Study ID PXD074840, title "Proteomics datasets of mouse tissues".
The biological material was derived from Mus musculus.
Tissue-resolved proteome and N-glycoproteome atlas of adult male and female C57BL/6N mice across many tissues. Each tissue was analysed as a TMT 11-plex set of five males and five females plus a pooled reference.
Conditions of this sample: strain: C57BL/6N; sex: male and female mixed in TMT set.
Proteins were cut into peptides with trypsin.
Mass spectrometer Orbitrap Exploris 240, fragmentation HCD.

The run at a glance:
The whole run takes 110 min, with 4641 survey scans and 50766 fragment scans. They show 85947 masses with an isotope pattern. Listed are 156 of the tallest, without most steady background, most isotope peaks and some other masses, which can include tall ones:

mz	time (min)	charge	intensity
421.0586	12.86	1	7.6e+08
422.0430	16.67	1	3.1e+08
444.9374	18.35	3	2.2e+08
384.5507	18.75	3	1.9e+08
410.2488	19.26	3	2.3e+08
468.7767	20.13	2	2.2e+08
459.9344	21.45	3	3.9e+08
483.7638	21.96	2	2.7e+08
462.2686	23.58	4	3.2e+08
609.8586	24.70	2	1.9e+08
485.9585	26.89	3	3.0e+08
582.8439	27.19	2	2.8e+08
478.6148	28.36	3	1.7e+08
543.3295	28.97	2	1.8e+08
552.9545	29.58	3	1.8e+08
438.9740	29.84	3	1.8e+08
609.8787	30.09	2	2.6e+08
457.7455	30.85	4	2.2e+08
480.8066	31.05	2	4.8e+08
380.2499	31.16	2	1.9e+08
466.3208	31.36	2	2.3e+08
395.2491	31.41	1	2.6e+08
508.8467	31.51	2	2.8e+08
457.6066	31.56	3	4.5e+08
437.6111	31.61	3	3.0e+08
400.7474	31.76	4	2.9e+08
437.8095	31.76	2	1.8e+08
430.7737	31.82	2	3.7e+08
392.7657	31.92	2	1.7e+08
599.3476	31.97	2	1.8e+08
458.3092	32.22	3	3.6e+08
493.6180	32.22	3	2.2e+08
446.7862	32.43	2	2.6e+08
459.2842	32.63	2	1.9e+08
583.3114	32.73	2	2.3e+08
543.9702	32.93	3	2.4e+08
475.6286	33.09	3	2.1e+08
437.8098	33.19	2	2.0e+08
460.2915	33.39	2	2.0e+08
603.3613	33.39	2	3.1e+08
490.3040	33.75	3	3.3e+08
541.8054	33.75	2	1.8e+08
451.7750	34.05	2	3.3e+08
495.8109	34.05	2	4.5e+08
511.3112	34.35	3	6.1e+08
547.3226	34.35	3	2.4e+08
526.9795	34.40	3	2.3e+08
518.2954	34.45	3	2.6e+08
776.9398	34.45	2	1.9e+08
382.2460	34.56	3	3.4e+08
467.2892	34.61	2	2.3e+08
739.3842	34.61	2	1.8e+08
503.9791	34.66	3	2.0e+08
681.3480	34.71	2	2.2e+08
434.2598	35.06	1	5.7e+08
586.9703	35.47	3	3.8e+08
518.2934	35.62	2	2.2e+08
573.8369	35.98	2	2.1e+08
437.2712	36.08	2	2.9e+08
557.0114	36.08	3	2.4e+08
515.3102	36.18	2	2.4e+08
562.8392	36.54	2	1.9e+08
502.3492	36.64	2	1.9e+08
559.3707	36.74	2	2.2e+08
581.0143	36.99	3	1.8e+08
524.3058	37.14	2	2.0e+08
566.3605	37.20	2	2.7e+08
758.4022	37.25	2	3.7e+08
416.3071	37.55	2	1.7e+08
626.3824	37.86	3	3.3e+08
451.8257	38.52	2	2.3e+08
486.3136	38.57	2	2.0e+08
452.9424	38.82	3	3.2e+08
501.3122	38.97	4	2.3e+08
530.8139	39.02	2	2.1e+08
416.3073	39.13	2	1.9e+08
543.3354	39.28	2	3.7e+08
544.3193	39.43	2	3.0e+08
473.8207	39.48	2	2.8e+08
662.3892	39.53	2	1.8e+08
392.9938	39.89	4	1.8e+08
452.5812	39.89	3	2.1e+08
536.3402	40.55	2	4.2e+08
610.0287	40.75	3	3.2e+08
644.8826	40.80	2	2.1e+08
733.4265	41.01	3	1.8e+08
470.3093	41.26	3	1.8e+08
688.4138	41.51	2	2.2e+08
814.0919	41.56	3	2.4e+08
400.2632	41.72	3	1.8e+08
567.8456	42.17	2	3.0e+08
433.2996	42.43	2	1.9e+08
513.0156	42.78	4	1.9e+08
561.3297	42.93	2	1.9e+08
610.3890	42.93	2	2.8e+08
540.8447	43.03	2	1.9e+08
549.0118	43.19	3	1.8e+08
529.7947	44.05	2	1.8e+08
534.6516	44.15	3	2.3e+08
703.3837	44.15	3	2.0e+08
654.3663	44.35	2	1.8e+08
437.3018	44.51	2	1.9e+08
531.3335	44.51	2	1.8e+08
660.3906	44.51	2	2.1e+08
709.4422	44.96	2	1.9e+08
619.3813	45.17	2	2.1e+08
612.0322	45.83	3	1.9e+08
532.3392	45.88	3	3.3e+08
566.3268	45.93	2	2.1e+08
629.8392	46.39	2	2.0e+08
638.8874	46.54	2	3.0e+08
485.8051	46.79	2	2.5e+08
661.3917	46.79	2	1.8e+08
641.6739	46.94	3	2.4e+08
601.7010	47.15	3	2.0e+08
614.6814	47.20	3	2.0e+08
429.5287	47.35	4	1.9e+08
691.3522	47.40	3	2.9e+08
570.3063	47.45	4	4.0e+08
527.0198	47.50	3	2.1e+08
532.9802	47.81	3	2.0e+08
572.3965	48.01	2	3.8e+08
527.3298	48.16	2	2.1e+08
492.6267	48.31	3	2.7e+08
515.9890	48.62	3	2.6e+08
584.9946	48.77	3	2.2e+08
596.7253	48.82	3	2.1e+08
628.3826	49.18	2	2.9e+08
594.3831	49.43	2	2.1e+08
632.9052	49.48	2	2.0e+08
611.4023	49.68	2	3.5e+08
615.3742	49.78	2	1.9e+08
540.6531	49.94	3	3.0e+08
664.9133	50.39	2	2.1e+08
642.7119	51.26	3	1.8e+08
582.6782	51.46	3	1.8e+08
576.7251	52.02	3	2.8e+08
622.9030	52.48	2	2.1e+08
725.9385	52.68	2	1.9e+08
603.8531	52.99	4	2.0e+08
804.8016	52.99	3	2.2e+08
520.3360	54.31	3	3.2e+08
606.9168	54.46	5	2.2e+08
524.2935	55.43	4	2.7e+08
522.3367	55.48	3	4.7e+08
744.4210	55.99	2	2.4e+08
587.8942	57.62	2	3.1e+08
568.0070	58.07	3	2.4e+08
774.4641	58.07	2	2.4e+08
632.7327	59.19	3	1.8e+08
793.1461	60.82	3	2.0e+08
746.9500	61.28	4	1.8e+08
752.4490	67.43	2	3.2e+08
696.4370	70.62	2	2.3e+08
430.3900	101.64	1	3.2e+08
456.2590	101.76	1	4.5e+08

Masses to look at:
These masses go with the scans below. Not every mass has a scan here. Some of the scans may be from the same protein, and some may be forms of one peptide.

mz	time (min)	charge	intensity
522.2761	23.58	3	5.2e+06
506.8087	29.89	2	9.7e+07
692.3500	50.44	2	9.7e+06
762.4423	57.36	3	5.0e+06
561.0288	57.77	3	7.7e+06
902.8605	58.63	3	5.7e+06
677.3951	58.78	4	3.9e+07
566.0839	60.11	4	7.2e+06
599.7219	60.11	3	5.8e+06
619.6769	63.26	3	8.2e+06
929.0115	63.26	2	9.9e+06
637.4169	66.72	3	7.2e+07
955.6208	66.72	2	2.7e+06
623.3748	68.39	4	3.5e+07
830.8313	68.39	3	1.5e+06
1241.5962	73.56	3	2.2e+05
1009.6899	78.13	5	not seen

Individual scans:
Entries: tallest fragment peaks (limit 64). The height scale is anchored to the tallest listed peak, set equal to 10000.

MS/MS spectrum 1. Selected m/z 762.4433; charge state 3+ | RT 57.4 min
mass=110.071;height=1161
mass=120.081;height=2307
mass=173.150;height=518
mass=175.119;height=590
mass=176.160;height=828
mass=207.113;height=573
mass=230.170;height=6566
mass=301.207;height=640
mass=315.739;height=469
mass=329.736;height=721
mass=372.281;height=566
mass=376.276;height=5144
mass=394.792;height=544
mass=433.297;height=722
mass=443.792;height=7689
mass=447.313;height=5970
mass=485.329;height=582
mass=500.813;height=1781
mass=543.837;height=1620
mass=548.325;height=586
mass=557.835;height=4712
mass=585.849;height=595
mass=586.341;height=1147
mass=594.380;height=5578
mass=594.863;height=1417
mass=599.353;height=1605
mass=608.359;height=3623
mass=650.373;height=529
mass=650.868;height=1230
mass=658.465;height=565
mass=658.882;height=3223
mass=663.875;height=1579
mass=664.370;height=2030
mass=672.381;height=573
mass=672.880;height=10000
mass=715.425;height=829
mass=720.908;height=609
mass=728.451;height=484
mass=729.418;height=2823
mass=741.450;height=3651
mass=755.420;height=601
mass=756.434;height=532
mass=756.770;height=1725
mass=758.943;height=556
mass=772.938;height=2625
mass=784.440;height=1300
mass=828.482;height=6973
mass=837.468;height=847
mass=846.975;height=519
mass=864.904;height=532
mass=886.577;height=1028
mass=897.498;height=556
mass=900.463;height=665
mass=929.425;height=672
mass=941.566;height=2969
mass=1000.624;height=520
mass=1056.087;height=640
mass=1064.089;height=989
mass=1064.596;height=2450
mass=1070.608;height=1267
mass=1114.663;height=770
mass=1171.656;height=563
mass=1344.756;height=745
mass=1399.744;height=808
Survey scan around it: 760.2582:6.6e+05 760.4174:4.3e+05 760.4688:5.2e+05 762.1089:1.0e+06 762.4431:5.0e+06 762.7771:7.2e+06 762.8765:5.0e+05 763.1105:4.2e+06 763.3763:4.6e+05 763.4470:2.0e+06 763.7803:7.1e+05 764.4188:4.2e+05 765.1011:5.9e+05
Sequence: [+229.1629]-AK[+229.1629]LDNNTELSFFAK[+229.1629], 99%
Annotation:
120.081 Imm-F
230.170 whole tag
301.207 b1
329.736 b2 2+
376.276 y1
443.792 b4 2+
447.313 y2
500.813 b5 2+
557.835 b6 2+
594.380 y3
599.353 b7-H2O 2+
608.359 b7 2+
658.465 b2
663.875 b8-H2O 2+
664.370 b8-NH3 2+
672.880 b8 2+
720.908 b9-NH3 2+
729.418 b9 2+
741.450 y4
756.434 precursor-H2O 3+
756.770 precursor-NH3 3+
772.938 b10 2+
828.482 y5
837.468 b11-H2O 2+
886.577 b4
941.566 y6
1000.624 b5
1070.608 y7
1114.663 b6
1171.656 y8
1344.756 b8
1399.744 y10

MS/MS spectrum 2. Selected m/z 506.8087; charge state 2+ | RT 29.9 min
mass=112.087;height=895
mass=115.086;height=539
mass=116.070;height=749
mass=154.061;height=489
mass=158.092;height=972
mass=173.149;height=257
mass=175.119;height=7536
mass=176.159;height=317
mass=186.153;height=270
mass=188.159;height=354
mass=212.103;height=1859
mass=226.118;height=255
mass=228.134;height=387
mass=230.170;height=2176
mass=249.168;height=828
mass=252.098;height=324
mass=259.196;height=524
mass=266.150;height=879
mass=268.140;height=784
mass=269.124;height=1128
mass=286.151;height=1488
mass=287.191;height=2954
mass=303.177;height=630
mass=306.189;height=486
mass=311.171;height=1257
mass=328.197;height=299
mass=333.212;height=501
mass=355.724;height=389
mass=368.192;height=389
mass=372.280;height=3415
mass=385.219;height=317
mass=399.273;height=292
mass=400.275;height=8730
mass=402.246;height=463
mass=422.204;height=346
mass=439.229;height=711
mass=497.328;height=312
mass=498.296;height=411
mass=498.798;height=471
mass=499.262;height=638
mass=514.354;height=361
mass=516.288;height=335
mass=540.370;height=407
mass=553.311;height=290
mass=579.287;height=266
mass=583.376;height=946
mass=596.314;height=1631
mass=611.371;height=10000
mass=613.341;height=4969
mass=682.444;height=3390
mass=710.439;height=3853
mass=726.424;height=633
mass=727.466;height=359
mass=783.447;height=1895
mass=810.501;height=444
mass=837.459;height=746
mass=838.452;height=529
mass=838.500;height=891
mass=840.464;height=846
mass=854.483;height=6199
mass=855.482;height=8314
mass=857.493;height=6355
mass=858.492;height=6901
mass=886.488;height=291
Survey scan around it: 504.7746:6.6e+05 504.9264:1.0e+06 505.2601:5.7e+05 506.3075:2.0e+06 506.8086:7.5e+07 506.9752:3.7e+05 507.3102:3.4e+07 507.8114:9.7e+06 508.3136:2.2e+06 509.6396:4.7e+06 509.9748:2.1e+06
Sequence: [+229.1629]-GLPNVQR, 99%
Annotation:
112.087 Imm-R-NH3
158.092 y1-NH3
175.119 y1
212.103 int PN
228.134 int VQ
230.170 whole tag
259.196 a1
286.151 y2-NH3
287.191 b1
303.177 y2
311.171 int PNV
372.280 a2
385.219 y3-NH3
400.275 b2
402.246 y3
439.229 int PNVQ
497.328 b3
498.296 precursor-NH3 2+
498.798 precursor-NH3 2+ 13C
499.262 y4-NH3
516.288 y4
583.376 a4
596.314 y5-NH3
611.371 b4
613.341 y5
682.444 a5
710.439 b5
726.424 y6
810.501 a6
838.500 b6

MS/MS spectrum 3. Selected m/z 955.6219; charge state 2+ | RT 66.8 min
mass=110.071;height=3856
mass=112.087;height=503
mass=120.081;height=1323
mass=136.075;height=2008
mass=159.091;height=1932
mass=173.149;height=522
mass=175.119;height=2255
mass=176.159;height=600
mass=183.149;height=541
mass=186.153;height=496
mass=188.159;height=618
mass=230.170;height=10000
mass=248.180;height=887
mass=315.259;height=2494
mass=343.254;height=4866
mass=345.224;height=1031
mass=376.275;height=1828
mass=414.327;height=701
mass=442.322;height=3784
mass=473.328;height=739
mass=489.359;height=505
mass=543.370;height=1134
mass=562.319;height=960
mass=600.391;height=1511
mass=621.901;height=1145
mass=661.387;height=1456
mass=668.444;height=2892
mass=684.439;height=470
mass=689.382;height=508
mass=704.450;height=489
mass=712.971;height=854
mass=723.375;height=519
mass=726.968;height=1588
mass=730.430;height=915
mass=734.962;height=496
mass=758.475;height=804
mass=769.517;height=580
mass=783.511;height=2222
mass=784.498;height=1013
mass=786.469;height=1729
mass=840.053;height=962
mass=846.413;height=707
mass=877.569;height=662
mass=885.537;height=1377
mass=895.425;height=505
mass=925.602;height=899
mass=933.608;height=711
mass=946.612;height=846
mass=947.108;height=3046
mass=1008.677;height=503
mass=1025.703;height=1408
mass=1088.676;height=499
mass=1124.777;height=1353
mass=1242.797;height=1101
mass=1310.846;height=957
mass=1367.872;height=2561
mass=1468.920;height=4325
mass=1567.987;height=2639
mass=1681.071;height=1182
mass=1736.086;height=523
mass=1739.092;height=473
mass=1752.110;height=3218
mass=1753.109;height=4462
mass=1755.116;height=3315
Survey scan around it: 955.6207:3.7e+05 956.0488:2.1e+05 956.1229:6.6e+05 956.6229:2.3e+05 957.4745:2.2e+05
Sequence: [+229.1629]-LVTGWVK[+229.1629]PIIIGR, 99%
Annotation:
112.087 Imm-R-NH3
159.091 Imm-W
175.119 y1
230.170 whole tag
315.259 a1
343.254 b1
345.224 y3
414.327 a2
442.322 b2
543.370 b3
600.391 b4
621.901 b7 2+
668.444 y6
684.439 y10 2+
726.968 b9 2+
734.962 y11 2+
758.475 a5
783.511 b10 2+
784.498 y12 2+
786.469 b5
840.053 b11 2+
885.537 b6
946.612 precursor-H2O 2+
947.108 precursor-NH3 2+
1008.677 y7-NH3
1025.703 y7
1124.777 y8
1242.797 b7
1310.846 y9
1367.872 y10
1468.920 y11
1567.987 y12

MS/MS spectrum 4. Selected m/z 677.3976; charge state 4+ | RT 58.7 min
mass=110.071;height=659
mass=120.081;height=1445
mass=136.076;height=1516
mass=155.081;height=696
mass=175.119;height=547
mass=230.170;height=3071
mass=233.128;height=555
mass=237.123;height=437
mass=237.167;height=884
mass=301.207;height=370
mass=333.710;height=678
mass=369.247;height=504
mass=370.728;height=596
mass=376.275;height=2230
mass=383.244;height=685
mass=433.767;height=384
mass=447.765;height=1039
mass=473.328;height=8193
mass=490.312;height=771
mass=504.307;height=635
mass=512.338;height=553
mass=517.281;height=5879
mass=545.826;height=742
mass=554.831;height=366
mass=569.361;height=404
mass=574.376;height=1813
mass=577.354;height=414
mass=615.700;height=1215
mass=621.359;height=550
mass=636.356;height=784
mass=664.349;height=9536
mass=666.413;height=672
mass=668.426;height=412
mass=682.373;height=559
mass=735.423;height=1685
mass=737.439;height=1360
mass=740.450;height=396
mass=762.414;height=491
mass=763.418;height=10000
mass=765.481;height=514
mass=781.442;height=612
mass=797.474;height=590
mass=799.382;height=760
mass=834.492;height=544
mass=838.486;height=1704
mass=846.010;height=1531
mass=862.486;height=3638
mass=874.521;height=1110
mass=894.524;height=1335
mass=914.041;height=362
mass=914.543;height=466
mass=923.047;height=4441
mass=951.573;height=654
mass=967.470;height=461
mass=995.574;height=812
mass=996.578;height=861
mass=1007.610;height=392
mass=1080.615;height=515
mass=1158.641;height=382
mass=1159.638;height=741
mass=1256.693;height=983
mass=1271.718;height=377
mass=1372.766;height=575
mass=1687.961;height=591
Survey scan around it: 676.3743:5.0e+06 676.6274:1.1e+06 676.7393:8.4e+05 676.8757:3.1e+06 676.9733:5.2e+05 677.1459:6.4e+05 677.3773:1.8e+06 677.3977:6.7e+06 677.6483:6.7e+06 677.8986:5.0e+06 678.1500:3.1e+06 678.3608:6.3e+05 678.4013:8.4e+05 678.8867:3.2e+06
Sequence: [+229.1629]-ATDFVVPGPGK[+229.1629]VEITYTPK[+229.1629], 99%
Annotation:
120.081 Imm-F
136.076 Imm-Y
155.081 int PG
230.170 whole tag
237.167 y2 2+
301.207 b1
376.275 y1
473.328 y2
512.338 int PGK[+229.1629]
517.281 b3
569.361 int GPGK[+229.1629]
574.376 y3
615.700 y13 3+
636.356 a4
664.349 b4
666.413 int PGPGK[+229.1629]
735.423 a5
737.439 y4
740.450 int PGK[+229.1629]VE
763.418 b5
765.481 int PGPGK[+229.1629]V
834.492 a6
838.486 y5
846.010 y11 2+
862.486 b6
874.521 y12 2+
914.041 y13-H2O 2+
914.543 y13-H2O 2+ 13C
923.047 y13 2+
951.573 y6
1080.615 y7

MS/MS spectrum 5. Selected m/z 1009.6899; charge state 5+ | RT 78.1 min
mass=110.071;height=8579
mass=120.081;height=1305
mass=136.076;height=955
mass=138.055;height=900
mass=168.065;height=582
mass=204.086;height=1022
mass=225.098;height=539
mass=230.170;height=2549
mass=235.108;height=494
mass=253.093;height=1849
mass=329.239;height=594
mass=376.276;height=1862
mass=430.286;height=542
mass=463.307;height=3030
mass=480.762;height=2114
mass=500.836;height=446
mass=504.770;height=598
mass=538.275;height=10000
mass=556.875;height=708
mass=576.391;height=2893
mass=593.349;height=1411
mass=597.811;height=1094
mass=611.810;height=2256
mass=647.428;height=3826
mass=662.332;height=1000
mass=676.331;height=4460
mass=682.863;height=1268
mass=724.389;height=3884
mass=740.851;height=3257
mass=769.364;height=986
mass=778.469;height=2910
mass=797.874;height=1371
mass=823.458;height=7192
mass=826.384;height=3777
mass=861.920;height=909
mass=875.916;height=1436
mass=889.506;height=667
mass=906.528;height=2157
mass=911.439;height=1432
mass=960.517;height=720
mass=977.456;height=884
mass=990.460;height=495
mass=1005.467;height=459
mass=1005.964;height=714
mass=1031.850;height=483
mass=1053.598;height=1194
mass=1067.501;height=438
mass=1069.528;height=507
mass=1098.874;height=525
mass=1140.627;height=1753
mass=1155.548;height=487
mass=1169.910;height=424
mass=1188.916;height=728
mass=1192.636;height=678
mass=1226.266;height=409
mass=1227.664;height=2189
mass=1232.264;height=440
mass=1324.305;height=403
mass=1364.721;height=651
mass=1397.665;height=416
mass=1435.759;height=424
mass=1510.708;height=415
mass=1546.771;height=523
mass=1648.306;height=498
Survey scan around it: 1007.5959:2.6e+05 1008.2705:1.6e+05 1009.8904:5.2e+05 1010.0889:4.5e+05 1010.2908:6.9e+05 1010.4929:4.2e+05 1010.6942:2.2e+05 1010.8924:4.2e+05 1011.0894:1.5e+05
Sequence: [+229.1629]-VTYMVHDFEEGGGVAMGMYNQDK[+229.1629]SIEDFAHSSFQMALSK[+229.1629], 99%
Annotation:
110.071 Imm-H
120.081 Imm-F
136.076 Imm-Y
225.098 int HS
230.170 whole tag
235.108 int SF
253.093 int HD
329.239 b1
376.276 y1
430.286 b2
463.307 y2
480.762 b6 2+
538.275 b7 2+
576.391 y3
593.349 b3
611.810 b8 2+
647.428 y4
676.331 b9 2+
682.863 y10 2+
724.389 b4
740.851 b10 2+
769.364 b11 2+
778.469 y5
797.874 b12 2+
823.458 b5
826.384 b13 2+
875.916 b14 2+
889.506 y6-NH3
906.528 y6
911.439 b15 2+
960.517 b6
1005.467 b17 2+
1005.964 b17 2+ 13C
1053.598 y7
1098.874 y25 3+
1140.627 y8
1169.910 y28 3+
1188.916 y29 3+
1192.636 y17 2+
1227.664 y9
1364.721 y10
1435.759 y11
1546.771 y23 2+

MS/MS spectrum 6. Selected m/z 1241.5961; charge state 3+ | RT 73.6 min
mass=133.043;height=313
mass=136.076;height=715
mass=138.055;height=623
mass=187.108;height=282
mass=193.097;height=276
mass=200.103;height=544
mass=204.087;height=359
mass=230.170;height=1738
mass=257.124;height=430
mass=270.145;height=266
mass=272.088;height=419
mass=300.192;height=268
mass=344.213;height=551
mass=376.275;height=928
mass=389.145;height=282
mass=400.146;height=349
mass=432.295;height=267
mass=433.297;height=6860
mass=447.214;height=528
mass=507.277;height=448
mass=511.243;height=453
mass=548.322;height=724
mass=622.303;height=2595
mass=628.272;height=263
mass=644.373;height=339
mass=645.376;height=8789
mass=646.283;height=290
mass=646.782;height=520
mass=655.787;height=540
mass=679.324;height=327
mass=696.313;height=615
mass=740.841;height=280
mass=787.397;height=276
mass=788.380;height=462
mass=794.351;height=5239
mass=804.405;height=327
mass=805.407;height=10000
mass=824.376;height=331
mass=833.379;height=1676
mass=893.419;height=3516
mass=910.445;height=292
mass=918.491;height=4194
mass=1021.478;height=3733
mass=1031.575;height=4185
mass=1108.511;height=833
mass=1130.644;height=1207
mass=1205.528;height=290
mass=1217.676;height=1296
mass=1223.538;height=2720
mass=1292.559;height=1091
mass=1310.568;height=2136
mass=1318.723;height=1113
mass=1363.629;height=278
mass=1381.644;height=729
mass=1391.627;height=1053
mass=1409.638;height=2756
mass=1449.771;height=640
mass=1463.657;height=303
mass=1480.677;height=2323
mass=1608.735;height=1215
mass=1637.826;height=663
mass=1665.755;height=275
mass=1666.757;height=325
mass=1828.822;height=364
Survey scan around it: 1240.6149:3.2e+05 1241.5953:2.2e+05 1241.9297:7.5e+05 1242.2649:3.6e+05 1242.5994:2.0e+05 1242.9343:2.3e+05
Sequence: [+229.1629]-NYDGDVQSDSVAQGYGSLGMMTSVLIC[+57.0215]PDGK[+229.1629], 99%
Annotation:
133.043 Imm-C(cam)
136.076 Imm-Y
187.108 int SV
200.103 int AQ
230.170 whole tag
257.124 int AQG
300.192 int SVL
344.213 b1
376.275 y1
433.297 y2
507.277 b2
548.322 y3
622.303 b3
645.376 y4
679.324 b4
787.397 y5-H2O
788.380 y5-NH3
794.351 b5
805.407 y5
893.419 b6
918.491 y6
1021.478 b7
1031.575 y7
1108.511 b8
1130.644 y8
1205.528 b9-H2O
1217.676 y9
1223.538 b9
1292.559 b10-H2O
1310.568 b10
1318.723 y10
1381.644 a11
1391.627 b11-H2O
1409.638 b11
1449.771 y11
1463.657 b12-NH3
1480.677 b12
1608.735 b13
1637.826 y13
1665.755 b14
1666.757 b14 13C
1828.822 b15

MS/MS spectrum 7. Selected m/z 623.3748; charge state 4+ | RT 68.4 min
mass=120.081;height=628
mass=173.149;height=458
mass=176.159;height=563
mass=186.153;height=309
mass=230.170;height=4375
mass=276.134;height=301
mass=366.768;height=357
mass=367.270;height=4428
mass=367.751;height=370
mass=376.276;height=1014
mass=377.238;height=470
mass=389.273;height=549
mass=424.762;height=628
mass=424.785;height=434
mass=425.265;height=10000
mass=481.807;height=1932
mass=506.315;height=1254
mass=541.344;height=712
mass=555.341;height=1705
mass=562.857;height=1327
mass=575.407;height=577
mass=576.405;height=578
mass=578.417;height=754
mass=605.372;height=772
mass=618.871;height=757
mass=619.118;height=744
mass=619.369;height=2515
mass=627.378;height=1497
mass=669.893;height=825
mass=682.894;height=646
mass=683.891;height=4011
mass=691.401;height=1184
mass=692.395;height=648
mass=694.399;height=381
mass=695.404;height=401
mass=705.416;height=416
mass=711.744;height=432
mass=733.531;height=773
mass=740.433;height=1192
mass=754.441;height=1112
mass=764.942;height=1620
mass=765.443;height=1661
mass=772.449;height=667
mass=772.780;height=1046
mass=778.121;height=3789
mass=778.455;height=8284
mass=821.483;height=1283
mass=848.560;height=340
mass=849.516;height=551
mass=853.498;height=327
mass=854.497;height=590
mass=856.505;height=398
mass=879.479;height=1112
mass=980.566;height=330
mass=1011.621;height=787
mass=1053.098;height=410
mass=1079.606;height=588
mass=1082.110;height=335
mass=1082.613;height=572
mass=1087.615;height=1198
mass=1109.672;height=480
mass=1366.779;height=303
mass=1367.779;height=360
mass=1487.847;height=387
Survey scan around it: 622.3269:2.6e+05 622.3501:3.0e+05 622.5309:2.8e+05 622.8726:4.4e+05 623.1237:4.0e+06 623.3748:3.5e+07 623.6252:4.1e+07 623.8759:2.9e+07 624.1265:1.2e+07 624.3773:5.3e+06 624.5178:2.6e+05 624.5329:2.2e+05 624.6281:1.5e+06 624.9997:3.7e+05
Sequence: [+229.1629]-FK[+229.1629]DIFQEIYDK[+229.1629]K[+229.1629], 99%
Annotation:
120.081 Imm-F
230.170 whole tag
276.134 int FQ
367.270 y2 2+
367.751 b2 2+
376.276 y1
377.238 b1
424.785 y3 2+
425.265 b3 2+
481.807 b4 2+
506.315 y4 2+
555.341 b5 2+
562.857 y5 2+
618.871 precursor-H2O 4+
619.118 precursor-NH3 4+
619.369 b6 2+
627.378 y6 2+
682.894 y7-NH3 2+
683.891 b7 2+
691.401 y7 2+
705.416 y11 3+
733.531 y2
740.433 b8 2+
764.942 y8 2+
765.443 y8 2+ 13C
821.483 y9 2+
848.560 y3
849.516 b3
879.479 b10 2+
1011.621 y4
1109.672 b5
1366.779 b7
1367.779 b7 13C

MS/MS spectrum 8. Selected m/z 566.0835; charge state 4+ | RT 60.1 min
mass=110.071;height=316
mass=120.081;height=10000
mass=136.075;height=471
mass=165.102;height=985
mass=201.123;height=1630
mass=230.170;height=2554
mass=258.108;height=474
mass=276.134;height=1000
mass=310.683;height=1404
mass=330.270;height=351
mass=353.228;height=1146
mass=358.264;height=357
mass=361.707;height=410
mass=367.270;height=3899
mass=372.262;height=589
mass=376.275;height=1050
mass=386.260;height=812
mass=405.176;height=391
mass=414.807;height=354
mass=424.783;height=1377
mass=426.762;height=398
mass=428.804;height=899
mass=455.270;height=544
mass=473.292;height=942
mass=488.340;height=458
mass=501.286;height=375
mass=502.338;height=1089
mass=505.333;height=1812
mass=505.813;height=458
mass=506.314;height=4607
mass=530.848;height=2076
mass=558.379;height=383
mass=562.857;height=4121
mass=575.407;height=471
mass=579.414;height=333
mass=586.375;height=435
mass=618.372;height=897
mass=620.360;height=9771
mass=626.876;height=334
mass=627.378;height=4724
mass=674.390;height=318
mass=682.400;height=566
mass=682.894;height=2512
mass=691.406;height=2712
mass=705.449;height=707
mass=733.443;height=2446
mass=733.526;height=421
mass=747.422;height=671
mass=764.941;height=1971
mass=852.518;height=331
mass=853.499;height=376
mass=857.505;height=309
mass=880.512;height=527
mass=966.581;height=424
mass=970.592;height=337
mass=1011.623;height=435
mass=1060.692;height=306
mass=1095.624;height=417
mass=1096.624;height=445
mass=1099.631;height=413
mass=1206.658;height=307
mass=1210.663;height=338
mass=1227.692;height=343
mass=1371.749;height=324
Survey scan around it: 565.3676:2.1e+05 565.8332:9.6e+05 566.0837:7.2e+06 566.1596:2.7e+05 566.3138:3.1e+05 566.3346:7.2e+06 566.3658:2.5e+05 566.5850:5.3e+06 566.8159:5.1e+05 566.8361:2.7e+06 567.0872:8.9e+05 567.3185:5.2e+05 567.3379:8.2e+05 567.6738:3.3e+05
Relative to scan 7, this peptide measures about 229.17 Da lighter. Recurring here: scan 7's y2 2+, y3 2+, y4, y4 2+, y5 2+, y6 2+, y7 2+ and y8 2+. Shifted by that mass, divided by the ion's charge: that scan's b3 to 620.360, b3 2+ to 310.683, b5 to 880.512.
Sequence: FK[+229.1629]DIFQEIYDK[+229.1629]K[+229.1629], 99%
Annotation:
120.081 Imm-F
136.075 Imm-Y
230.170 whole tag
258.108 int QE
276.134 int FQ
310.683 b3 2+
358.264 y1-H2O
367.270 y2 2+
376.275 y1
405.176 int FQE
424.783 y3 2+
473.292 int K[+229.1629]D
505.333 b2
506.314 y4 2+
562.857 y5 2+
586.375 int K[+229.1629]DI
618.372 y6-H2O 2+
620.360 b3
627.378 y6 2+
682.400 y7-H2O 2+
682.894 y7-NH3 2+
691.406 y7 2+
705.449 a4
733.443 b4
733.526 y2
764.941 y8 2+
852.518 a5
880.512 b5
1011.623 y4

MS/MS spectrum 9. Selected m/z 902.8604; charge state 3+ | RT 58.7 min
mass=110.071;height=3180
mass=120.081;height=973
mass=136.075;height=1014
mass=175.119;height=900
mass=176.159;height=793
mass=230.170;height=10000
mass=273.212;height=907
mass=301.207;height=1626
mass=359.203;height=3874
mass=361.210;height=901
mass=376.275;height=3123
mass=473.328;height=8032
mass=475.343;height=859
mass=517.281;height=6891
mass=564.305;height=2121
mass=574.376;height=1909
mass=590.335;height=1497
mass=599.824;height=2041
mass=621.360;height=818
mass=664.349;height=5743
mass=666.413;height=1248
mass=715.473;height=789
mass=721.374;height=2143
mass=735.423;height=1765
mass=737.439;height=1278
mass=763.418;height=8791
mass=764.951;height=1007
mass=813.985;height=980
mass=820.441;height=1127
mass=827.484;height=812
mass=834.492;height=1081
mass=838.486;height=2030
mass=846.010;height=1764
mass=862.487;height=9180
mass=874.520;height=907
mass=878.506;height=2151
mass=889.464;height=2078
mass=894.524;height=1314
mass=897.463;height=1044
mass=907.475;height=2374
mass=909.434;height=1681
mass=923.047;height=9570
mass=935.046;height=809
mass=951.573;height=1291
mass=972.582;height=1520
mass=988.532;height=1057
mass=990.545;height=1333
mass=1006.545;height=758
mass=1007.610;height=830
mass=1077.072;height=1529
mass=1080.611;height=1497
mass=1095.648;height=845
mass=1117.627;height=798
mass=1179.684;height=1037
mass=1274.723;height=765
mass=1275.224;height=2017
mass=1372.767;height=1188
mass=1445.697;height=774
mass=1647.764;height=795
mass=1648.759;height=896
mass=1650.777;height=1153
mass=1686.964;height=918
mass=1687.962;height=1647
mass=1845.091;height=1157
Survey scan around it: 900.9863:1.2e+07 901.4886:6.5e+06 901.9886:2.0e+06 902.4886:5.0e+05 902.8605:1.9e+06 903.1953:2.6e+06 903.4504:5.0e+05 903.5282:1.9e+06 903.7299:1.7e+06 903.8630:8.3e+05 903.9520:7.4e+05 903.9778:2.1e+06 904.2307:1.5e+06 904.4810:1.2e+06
The same neutral mass as scan 4, in a different charge state and at about the same time. Recurring here: scan 4's y3, y4, y5, y6, y7, y11 2+, y12 2+ and y13 2+.
Sequence: [+229.1629]-ATDFVVPGPGK[+229.1629]VEITYTPK[+229.1629], 99%
Annotation:
120.081 Imm-F
136.075 Imm-Y
230.170 whole tag
273.212 a1
301.207 b1
376.275 y1
473.328 y2
517.281 b3
574.376 y3
664.349 b4
666.413 int PGPGK[+229.1629]
735.423 a5
737.439 y4
763.418 b5
813.985 b12 2+
834.492 a6
838.486 y5
846.010 y11 2+
862.487 b6
874.520 y12 2+
878.506 b13 2+
923.047 y13 2+
935.046 b14 2+
951.573 y6
972.582 y14 2+
1080.611 y7
1095.648 y16 2+
1117.627 b17 2+
1179.684 y8
1845.091 y13

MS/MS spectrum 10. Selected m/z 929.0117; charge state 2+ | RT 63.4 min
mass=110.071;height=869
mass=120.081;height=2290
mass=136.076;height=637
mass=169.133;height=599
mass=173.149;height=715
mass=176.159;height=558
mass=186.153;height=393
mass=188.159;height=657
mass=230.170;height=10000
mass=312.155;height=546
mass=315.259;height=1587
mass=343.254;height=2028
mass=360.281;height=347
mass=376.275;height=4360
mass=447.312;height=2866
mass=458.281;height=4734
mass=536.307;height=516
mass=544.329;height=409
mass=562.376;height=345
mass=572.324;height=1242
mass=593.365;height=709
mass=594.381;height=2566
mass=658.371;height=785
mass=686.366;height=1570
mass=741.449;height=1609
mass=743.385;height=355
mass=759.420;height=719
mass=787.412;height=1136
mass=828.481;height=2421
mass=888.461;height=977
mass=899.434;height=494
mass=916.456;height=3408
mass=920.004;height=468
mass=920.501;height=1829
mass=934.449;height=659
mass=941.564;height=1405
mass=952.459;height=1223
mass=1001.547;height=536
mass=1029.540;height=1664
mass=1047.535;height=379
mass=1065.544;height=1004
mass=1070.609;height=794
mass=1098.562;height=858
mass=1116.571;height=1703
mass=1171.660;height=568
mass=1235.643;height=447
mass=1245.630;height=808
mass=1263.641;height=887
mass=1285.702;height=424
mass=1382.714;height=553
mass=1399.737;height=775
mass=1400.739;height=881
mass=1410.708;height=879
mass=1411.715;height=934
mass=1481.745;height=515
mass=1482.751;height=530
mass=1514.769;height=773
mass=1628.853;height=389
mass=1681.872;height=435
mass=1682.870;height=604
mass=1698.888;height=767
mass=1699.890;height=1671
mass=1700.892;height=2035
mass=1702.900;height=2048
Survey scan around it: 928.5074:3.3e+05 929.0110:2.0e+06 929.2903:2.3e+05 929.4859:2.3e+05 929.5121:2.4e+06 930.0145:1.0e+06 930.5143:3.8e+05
Against scan 1, the neutral mass is about 428.30 Da lighter. Shared peaks include that scan's y2, y3, y4, y5, y6, y7, y8 and y10. Moved by the same mass: that scan's b4 to 458.281 (b2 here), b5 to 572.324 (b3 here), b6 to 686.366 (b4 here), b8 to 916.456 (b6 here).
Sequence: [+229.1629]-LDNNTELSFFAK[+229.1629], 99%
Annotation:
120.081 Imm-F
230.170 whole tag
315.259 a1
343.254 b1
376.275 y1
447.312 y2
458.281 b2
544.329 a3
572.324 b3
594.381 y3
658.371 a4
686.366 b4
741.449 y4
759.420 a5
787.412 b5
828.481 y5
888.461 a6
899.434 b6-NH3
916.456 b6
920.004 precursor-H2O 2+
920.501 precursor-NH3 2+
941.564 y6
1001.547 a7
1029.540 b7
1070.609 y7
1098.562 b8-H2O
1116.571 b8
1171.660 y8
1235.643 a9
1245.630 b9-H2O
1263.641 b9
1285.702 y9
1382.714 y10-NH3
1399.737 y10
1400.739 y10 13C
1410.708 b10
1411.715 b10 13C
1481.745 b11
1482.751 b11 13C
1514.769 y11

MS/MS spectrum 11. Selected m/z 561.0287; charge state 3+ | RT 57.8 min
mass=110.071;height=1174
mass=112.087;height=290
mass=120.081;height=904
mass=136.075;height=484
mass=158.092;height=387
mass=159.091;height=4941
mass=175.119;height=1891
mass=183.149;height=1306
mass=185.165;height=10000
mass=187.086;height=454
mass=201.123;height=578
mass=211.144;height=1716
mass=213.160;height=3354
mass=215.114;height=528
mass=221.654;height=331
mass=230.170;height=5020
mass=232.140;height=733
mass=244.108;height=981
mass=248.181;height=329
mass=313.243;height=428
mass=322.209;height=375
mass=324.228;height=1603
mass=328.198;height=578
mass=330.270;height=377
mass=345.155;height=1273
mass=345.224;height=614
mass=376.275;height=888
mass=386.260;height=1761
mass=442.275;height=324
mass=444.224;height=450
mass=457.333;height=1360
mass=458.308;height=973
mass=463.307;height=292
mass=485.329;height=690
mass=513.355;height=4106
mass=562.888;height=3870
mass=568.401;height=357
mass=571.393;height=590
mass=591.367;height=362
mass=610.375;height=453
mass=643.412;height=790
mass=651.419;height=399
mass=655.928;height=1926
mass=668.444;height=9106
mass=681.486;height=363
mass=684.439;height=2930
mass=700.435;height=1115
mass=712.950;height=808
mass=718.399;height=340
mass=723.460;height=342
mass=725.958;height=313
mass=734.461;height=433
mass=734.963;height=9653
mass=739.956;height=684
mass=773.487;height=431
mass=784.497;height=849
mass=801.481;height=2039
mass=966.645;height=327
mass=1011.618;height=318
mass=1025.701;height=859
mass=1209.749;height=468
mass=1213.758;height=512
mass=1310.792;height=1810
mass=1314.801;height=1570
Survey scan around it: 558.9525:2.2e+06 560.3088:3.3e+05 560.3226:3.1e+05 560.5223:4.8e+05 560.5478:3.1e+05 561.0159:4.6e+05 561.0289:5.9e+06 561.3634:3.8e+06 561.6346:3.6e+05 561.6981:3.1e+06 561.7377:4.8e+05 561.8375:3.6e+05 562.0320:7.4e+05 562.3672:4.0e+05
Against scan 3, the neutral mass is about 229.16 Da lighter. Recurring here: that scan's y1, y3, y6, y7, y10 2+, y11 2+ and y12 2+. Moved by the same mass: scan 3's b2 to 213.160.
Sequence: LVTGWVK[+229.1629]PIIIGR, 99%
Annotation:
112.087 Imm-R-NH3
158.092 y1-NH3
159.091 Imm-W
175.119 y1
183.149 int PI-CO
185.165 a2
201.123 int VT
211.144 int PI
213.160 b2
215.114 y2-NH3
230.170 whole tag
232.140 y2
244.108 int GW
324.228 int PII
328.198 y3-NH3
345.155 int TGW
345.224 y3
444.224 int VTGW
457.333 int VK[+229.1629]
458.308 y4
513.355 y7 2+
562.888 y8 2+
568.401 int K[+229.1629]PI
571.393 y5
643.412 int WVK[+229.1629]
651.419 y6-NH3
655.928 y9 2+
668.444 y6
681.486 int K[+229.1629]PII
684.439 y10 2+
700.435 int GWVK[+229.1629]
725.958 y11-H2O 2+
734.963 y11 2+
784.497 y12 2+
1025.701 y7

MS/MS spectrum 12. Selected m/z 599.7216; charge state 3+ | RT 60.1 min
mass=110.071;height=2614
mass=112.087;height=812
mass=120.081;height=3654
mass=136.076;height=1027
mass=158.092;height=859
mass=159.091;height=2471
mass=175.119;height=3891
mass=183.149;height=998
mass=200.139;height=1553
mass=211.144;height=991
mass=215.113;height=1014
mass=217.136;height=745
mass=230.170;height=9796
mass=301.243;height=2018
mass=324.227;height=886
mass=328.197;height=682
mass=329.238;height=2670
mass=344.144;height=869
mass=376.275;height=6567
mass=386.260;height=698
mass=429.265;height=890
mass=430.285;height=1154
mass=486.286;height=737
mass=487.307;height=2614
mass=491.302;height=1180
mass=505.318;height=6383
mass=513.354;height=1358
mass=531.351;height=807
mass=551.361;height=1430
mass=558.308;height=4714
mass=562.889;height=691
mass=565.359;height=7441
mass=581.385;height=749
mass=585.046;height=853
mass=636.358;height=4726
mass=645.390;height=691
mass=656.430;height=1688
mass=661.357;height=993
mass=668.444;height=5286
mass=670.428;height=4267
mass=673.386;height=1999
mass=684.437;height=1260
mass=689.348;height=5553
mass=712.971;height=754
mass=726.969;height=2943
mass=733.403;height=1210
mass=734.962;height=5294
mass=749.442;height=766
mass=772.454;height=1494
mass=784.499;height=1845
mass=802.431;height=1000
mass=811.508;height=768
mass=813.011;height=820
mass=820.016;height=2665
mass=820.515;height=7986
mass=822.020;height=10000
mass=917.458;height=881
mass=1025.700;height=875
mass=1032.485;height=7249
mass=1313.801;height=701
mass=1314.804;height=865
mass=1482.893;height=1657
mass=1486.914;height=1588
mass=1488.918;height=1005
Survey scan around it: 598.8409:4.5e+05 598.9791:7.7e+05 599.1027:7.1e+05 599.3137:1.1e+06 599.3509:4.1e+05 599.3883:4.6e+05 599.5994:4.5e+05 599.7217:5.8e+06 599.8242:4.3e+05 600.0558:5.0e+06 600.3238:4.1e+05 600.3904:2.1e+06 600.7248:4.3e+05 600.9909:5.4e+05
Relative to scan 3, the neutral mass is about 113.09 Da lighter. The peaks in common include that scan's y1, y6, y7, y10 2+ and y11 2+. Shifted by that mass: scan 3's b2 to 329.238 (b1 here), b3 to 430.285 (b2 here), b4 to 487.307 (b3 here), b5 to 673.386 (b4 here), b6 to 772.454 (b5 here).
Sequence: [+229.1629]-VTGWVK[+229.1629]PIIIGR, 99%
Annotation:
112.087 Imm-R-NH3
158.092 y1-NH3
159.091 Imm-W
175.119 y1
215.113 y2-NH3
230.170 whole tag
301.243 a1
324.227 int PII
328.197 y3-NH3
329.238 b1
430.285 b2
487.307 b3
513.354 y7 2+
562.889 y8 2+
565.359 b6 2+
645.390 a4
668.444 y6
670.428 b8 2+
673.386 b4
684.437 y10 2+
726.969 b9 2+
734.962 y11 2+
772.454 b5
1025.700 y7

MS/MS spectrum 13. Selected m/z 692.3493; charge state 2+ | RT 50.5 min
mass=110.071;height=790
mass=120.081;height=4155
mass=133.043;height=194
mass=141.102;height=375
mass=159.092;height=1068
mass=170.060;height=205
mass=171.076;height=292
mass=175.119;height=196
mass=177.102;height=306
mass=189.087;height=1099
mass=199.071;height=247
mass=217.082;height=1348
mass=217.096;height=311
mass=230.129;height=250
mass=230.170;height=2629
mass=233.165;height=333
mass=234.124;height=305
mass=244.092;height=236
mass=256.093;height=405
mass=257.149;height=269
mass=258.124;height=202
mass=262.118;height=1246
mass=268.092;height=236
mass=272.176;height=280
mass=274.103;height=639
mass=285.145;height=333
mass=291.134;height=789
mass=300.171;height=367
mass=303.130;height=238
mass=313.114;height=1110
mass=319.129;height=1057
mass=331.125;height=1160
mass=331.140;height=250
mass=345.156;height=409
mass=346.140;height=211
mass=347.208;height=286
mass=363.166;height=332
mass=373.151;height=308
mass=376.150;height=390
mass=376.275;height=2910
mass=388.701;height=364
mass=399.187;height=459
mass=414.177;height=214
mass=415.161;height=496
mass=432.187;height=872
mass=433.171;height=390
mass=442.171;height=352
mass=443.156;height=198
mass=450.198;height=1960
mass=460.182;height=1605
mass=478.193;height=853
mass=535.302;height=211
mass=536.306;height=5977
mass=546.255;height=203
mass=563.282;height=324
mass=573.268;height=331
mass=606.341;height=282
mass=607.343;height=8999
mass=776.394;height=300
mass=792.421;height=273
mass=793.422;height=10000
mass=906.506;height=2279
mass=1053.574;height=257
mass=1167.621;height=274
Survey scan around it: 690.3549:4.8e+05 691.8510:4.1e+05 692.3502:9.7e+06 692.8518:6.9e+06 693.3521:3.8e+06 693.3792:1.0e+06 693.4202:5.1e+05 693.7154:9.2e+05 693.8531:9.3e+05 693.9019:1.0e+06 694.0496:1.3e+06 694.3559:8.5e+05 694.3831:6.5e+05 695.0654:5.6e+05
Sequence: SEGGFIWAC[+57.0215]K[+229.1629], 99%
Annotation:
120.081 Imm-F
133.043 Imm-C(cam)
159.092 Imm-W
189.087 a2
199.071 b2-H2O
217.082 b2
230.129 int WA-CO
230.170 whole tag
244.092 int EGG
256.093 b3-H2O
258.124 int WA
262.118 int GGF
272.176 int IW-CO
274.103 b3
300.171 int IW
303.130 a4
313.114 b4-H2O
331.125 b4
376.275 y1
450.198 a5
460.182 b5-H2O
478.193 b5
536.306 y2
573.268 b6-H2O
607.343 y3
776.394 y4-NH3
793.422 y4
906.506 y5
1053.574 y6
1167.621 y8

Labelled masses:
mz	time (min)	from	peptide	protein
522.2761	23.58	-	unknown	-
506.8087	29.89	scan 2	[+229.1629]-GLPNVQR	Idh1
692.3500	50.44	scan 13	SEGGFIWAC[+57.0215]K[+229.1629]	Idh1
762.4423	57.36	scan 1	[+229.1629]-AK[+229.1629]LDNNTELSFFAK[+229.1629]	Idh1
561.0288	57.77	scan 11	LVTGWVK[+229.1629]PIIIGR	Idh1
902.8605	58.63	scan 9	[+229.1629]-ATDFVVPGPGK[+229.1629]VEITYTPK[+229.1629]	Idh1
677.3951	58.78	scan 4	[+229.1629]-ATDFVVPGPGK[+229.1629]VEITYTPK[+229.1629]	Idh1
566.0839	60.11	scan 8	FK[+229.1629]DIFQEIYDK[+229.1629]K[+229.1629]	Idh1
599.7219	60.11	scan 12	[+229.1629]-VTGWVK[+229.1629]PIIIGR	Idh1
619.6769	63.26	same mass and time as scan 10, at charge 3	[+229.1629]-LDNNTELSFFAK[+229.1629]	Idh1
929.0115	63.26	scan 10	[+229.1629]-LDNNTELSFFAK[+229.1629]	Idh1
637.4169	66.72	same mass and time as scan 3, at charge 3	[+229.1629]-LVTGWVK[+229.1629]PIIIGR	Idh1
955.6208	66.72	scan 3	[+229.1629]-LVTGWVK[+229.1629]PIIIGR	Idh1
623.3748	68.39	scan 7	[+229.1629]-FK[+229.1629]DIFQEIYDK[+229.1629]K[+229.1629]	Idh1
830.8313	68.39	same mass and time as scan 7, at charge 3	[+229.1629]-FK[+229.1629]DIFQEIYDK[+229.1629]K[+229.1629]	Idh1
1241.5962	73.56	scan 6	[+229.1629]-NYDGDVQSDSVAQGYGSLGMMTSVLIC[+57.0215]PDGK[+229.1629]	Idh1
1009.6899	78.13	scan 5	[+229.1629]-VTYMVHDFEEGGGVAMGMYNQDK[+229.1629]SIEDFAHSSFQMALSK[+229.1629]	Idh1

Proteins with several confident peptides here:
- Scans 1, 2, 3, 4, 5, 6, 7, 8, 9, 10, 11, 12 and 13: 10 peptides of Isocitrate dehydrogenase [NADP] cytoplasmic (Idh1, O88844). These scans cover residues 120-132, 141-159, 165-203, 223-234, 261-301, 344-357 and 382-388 of its 414 residues.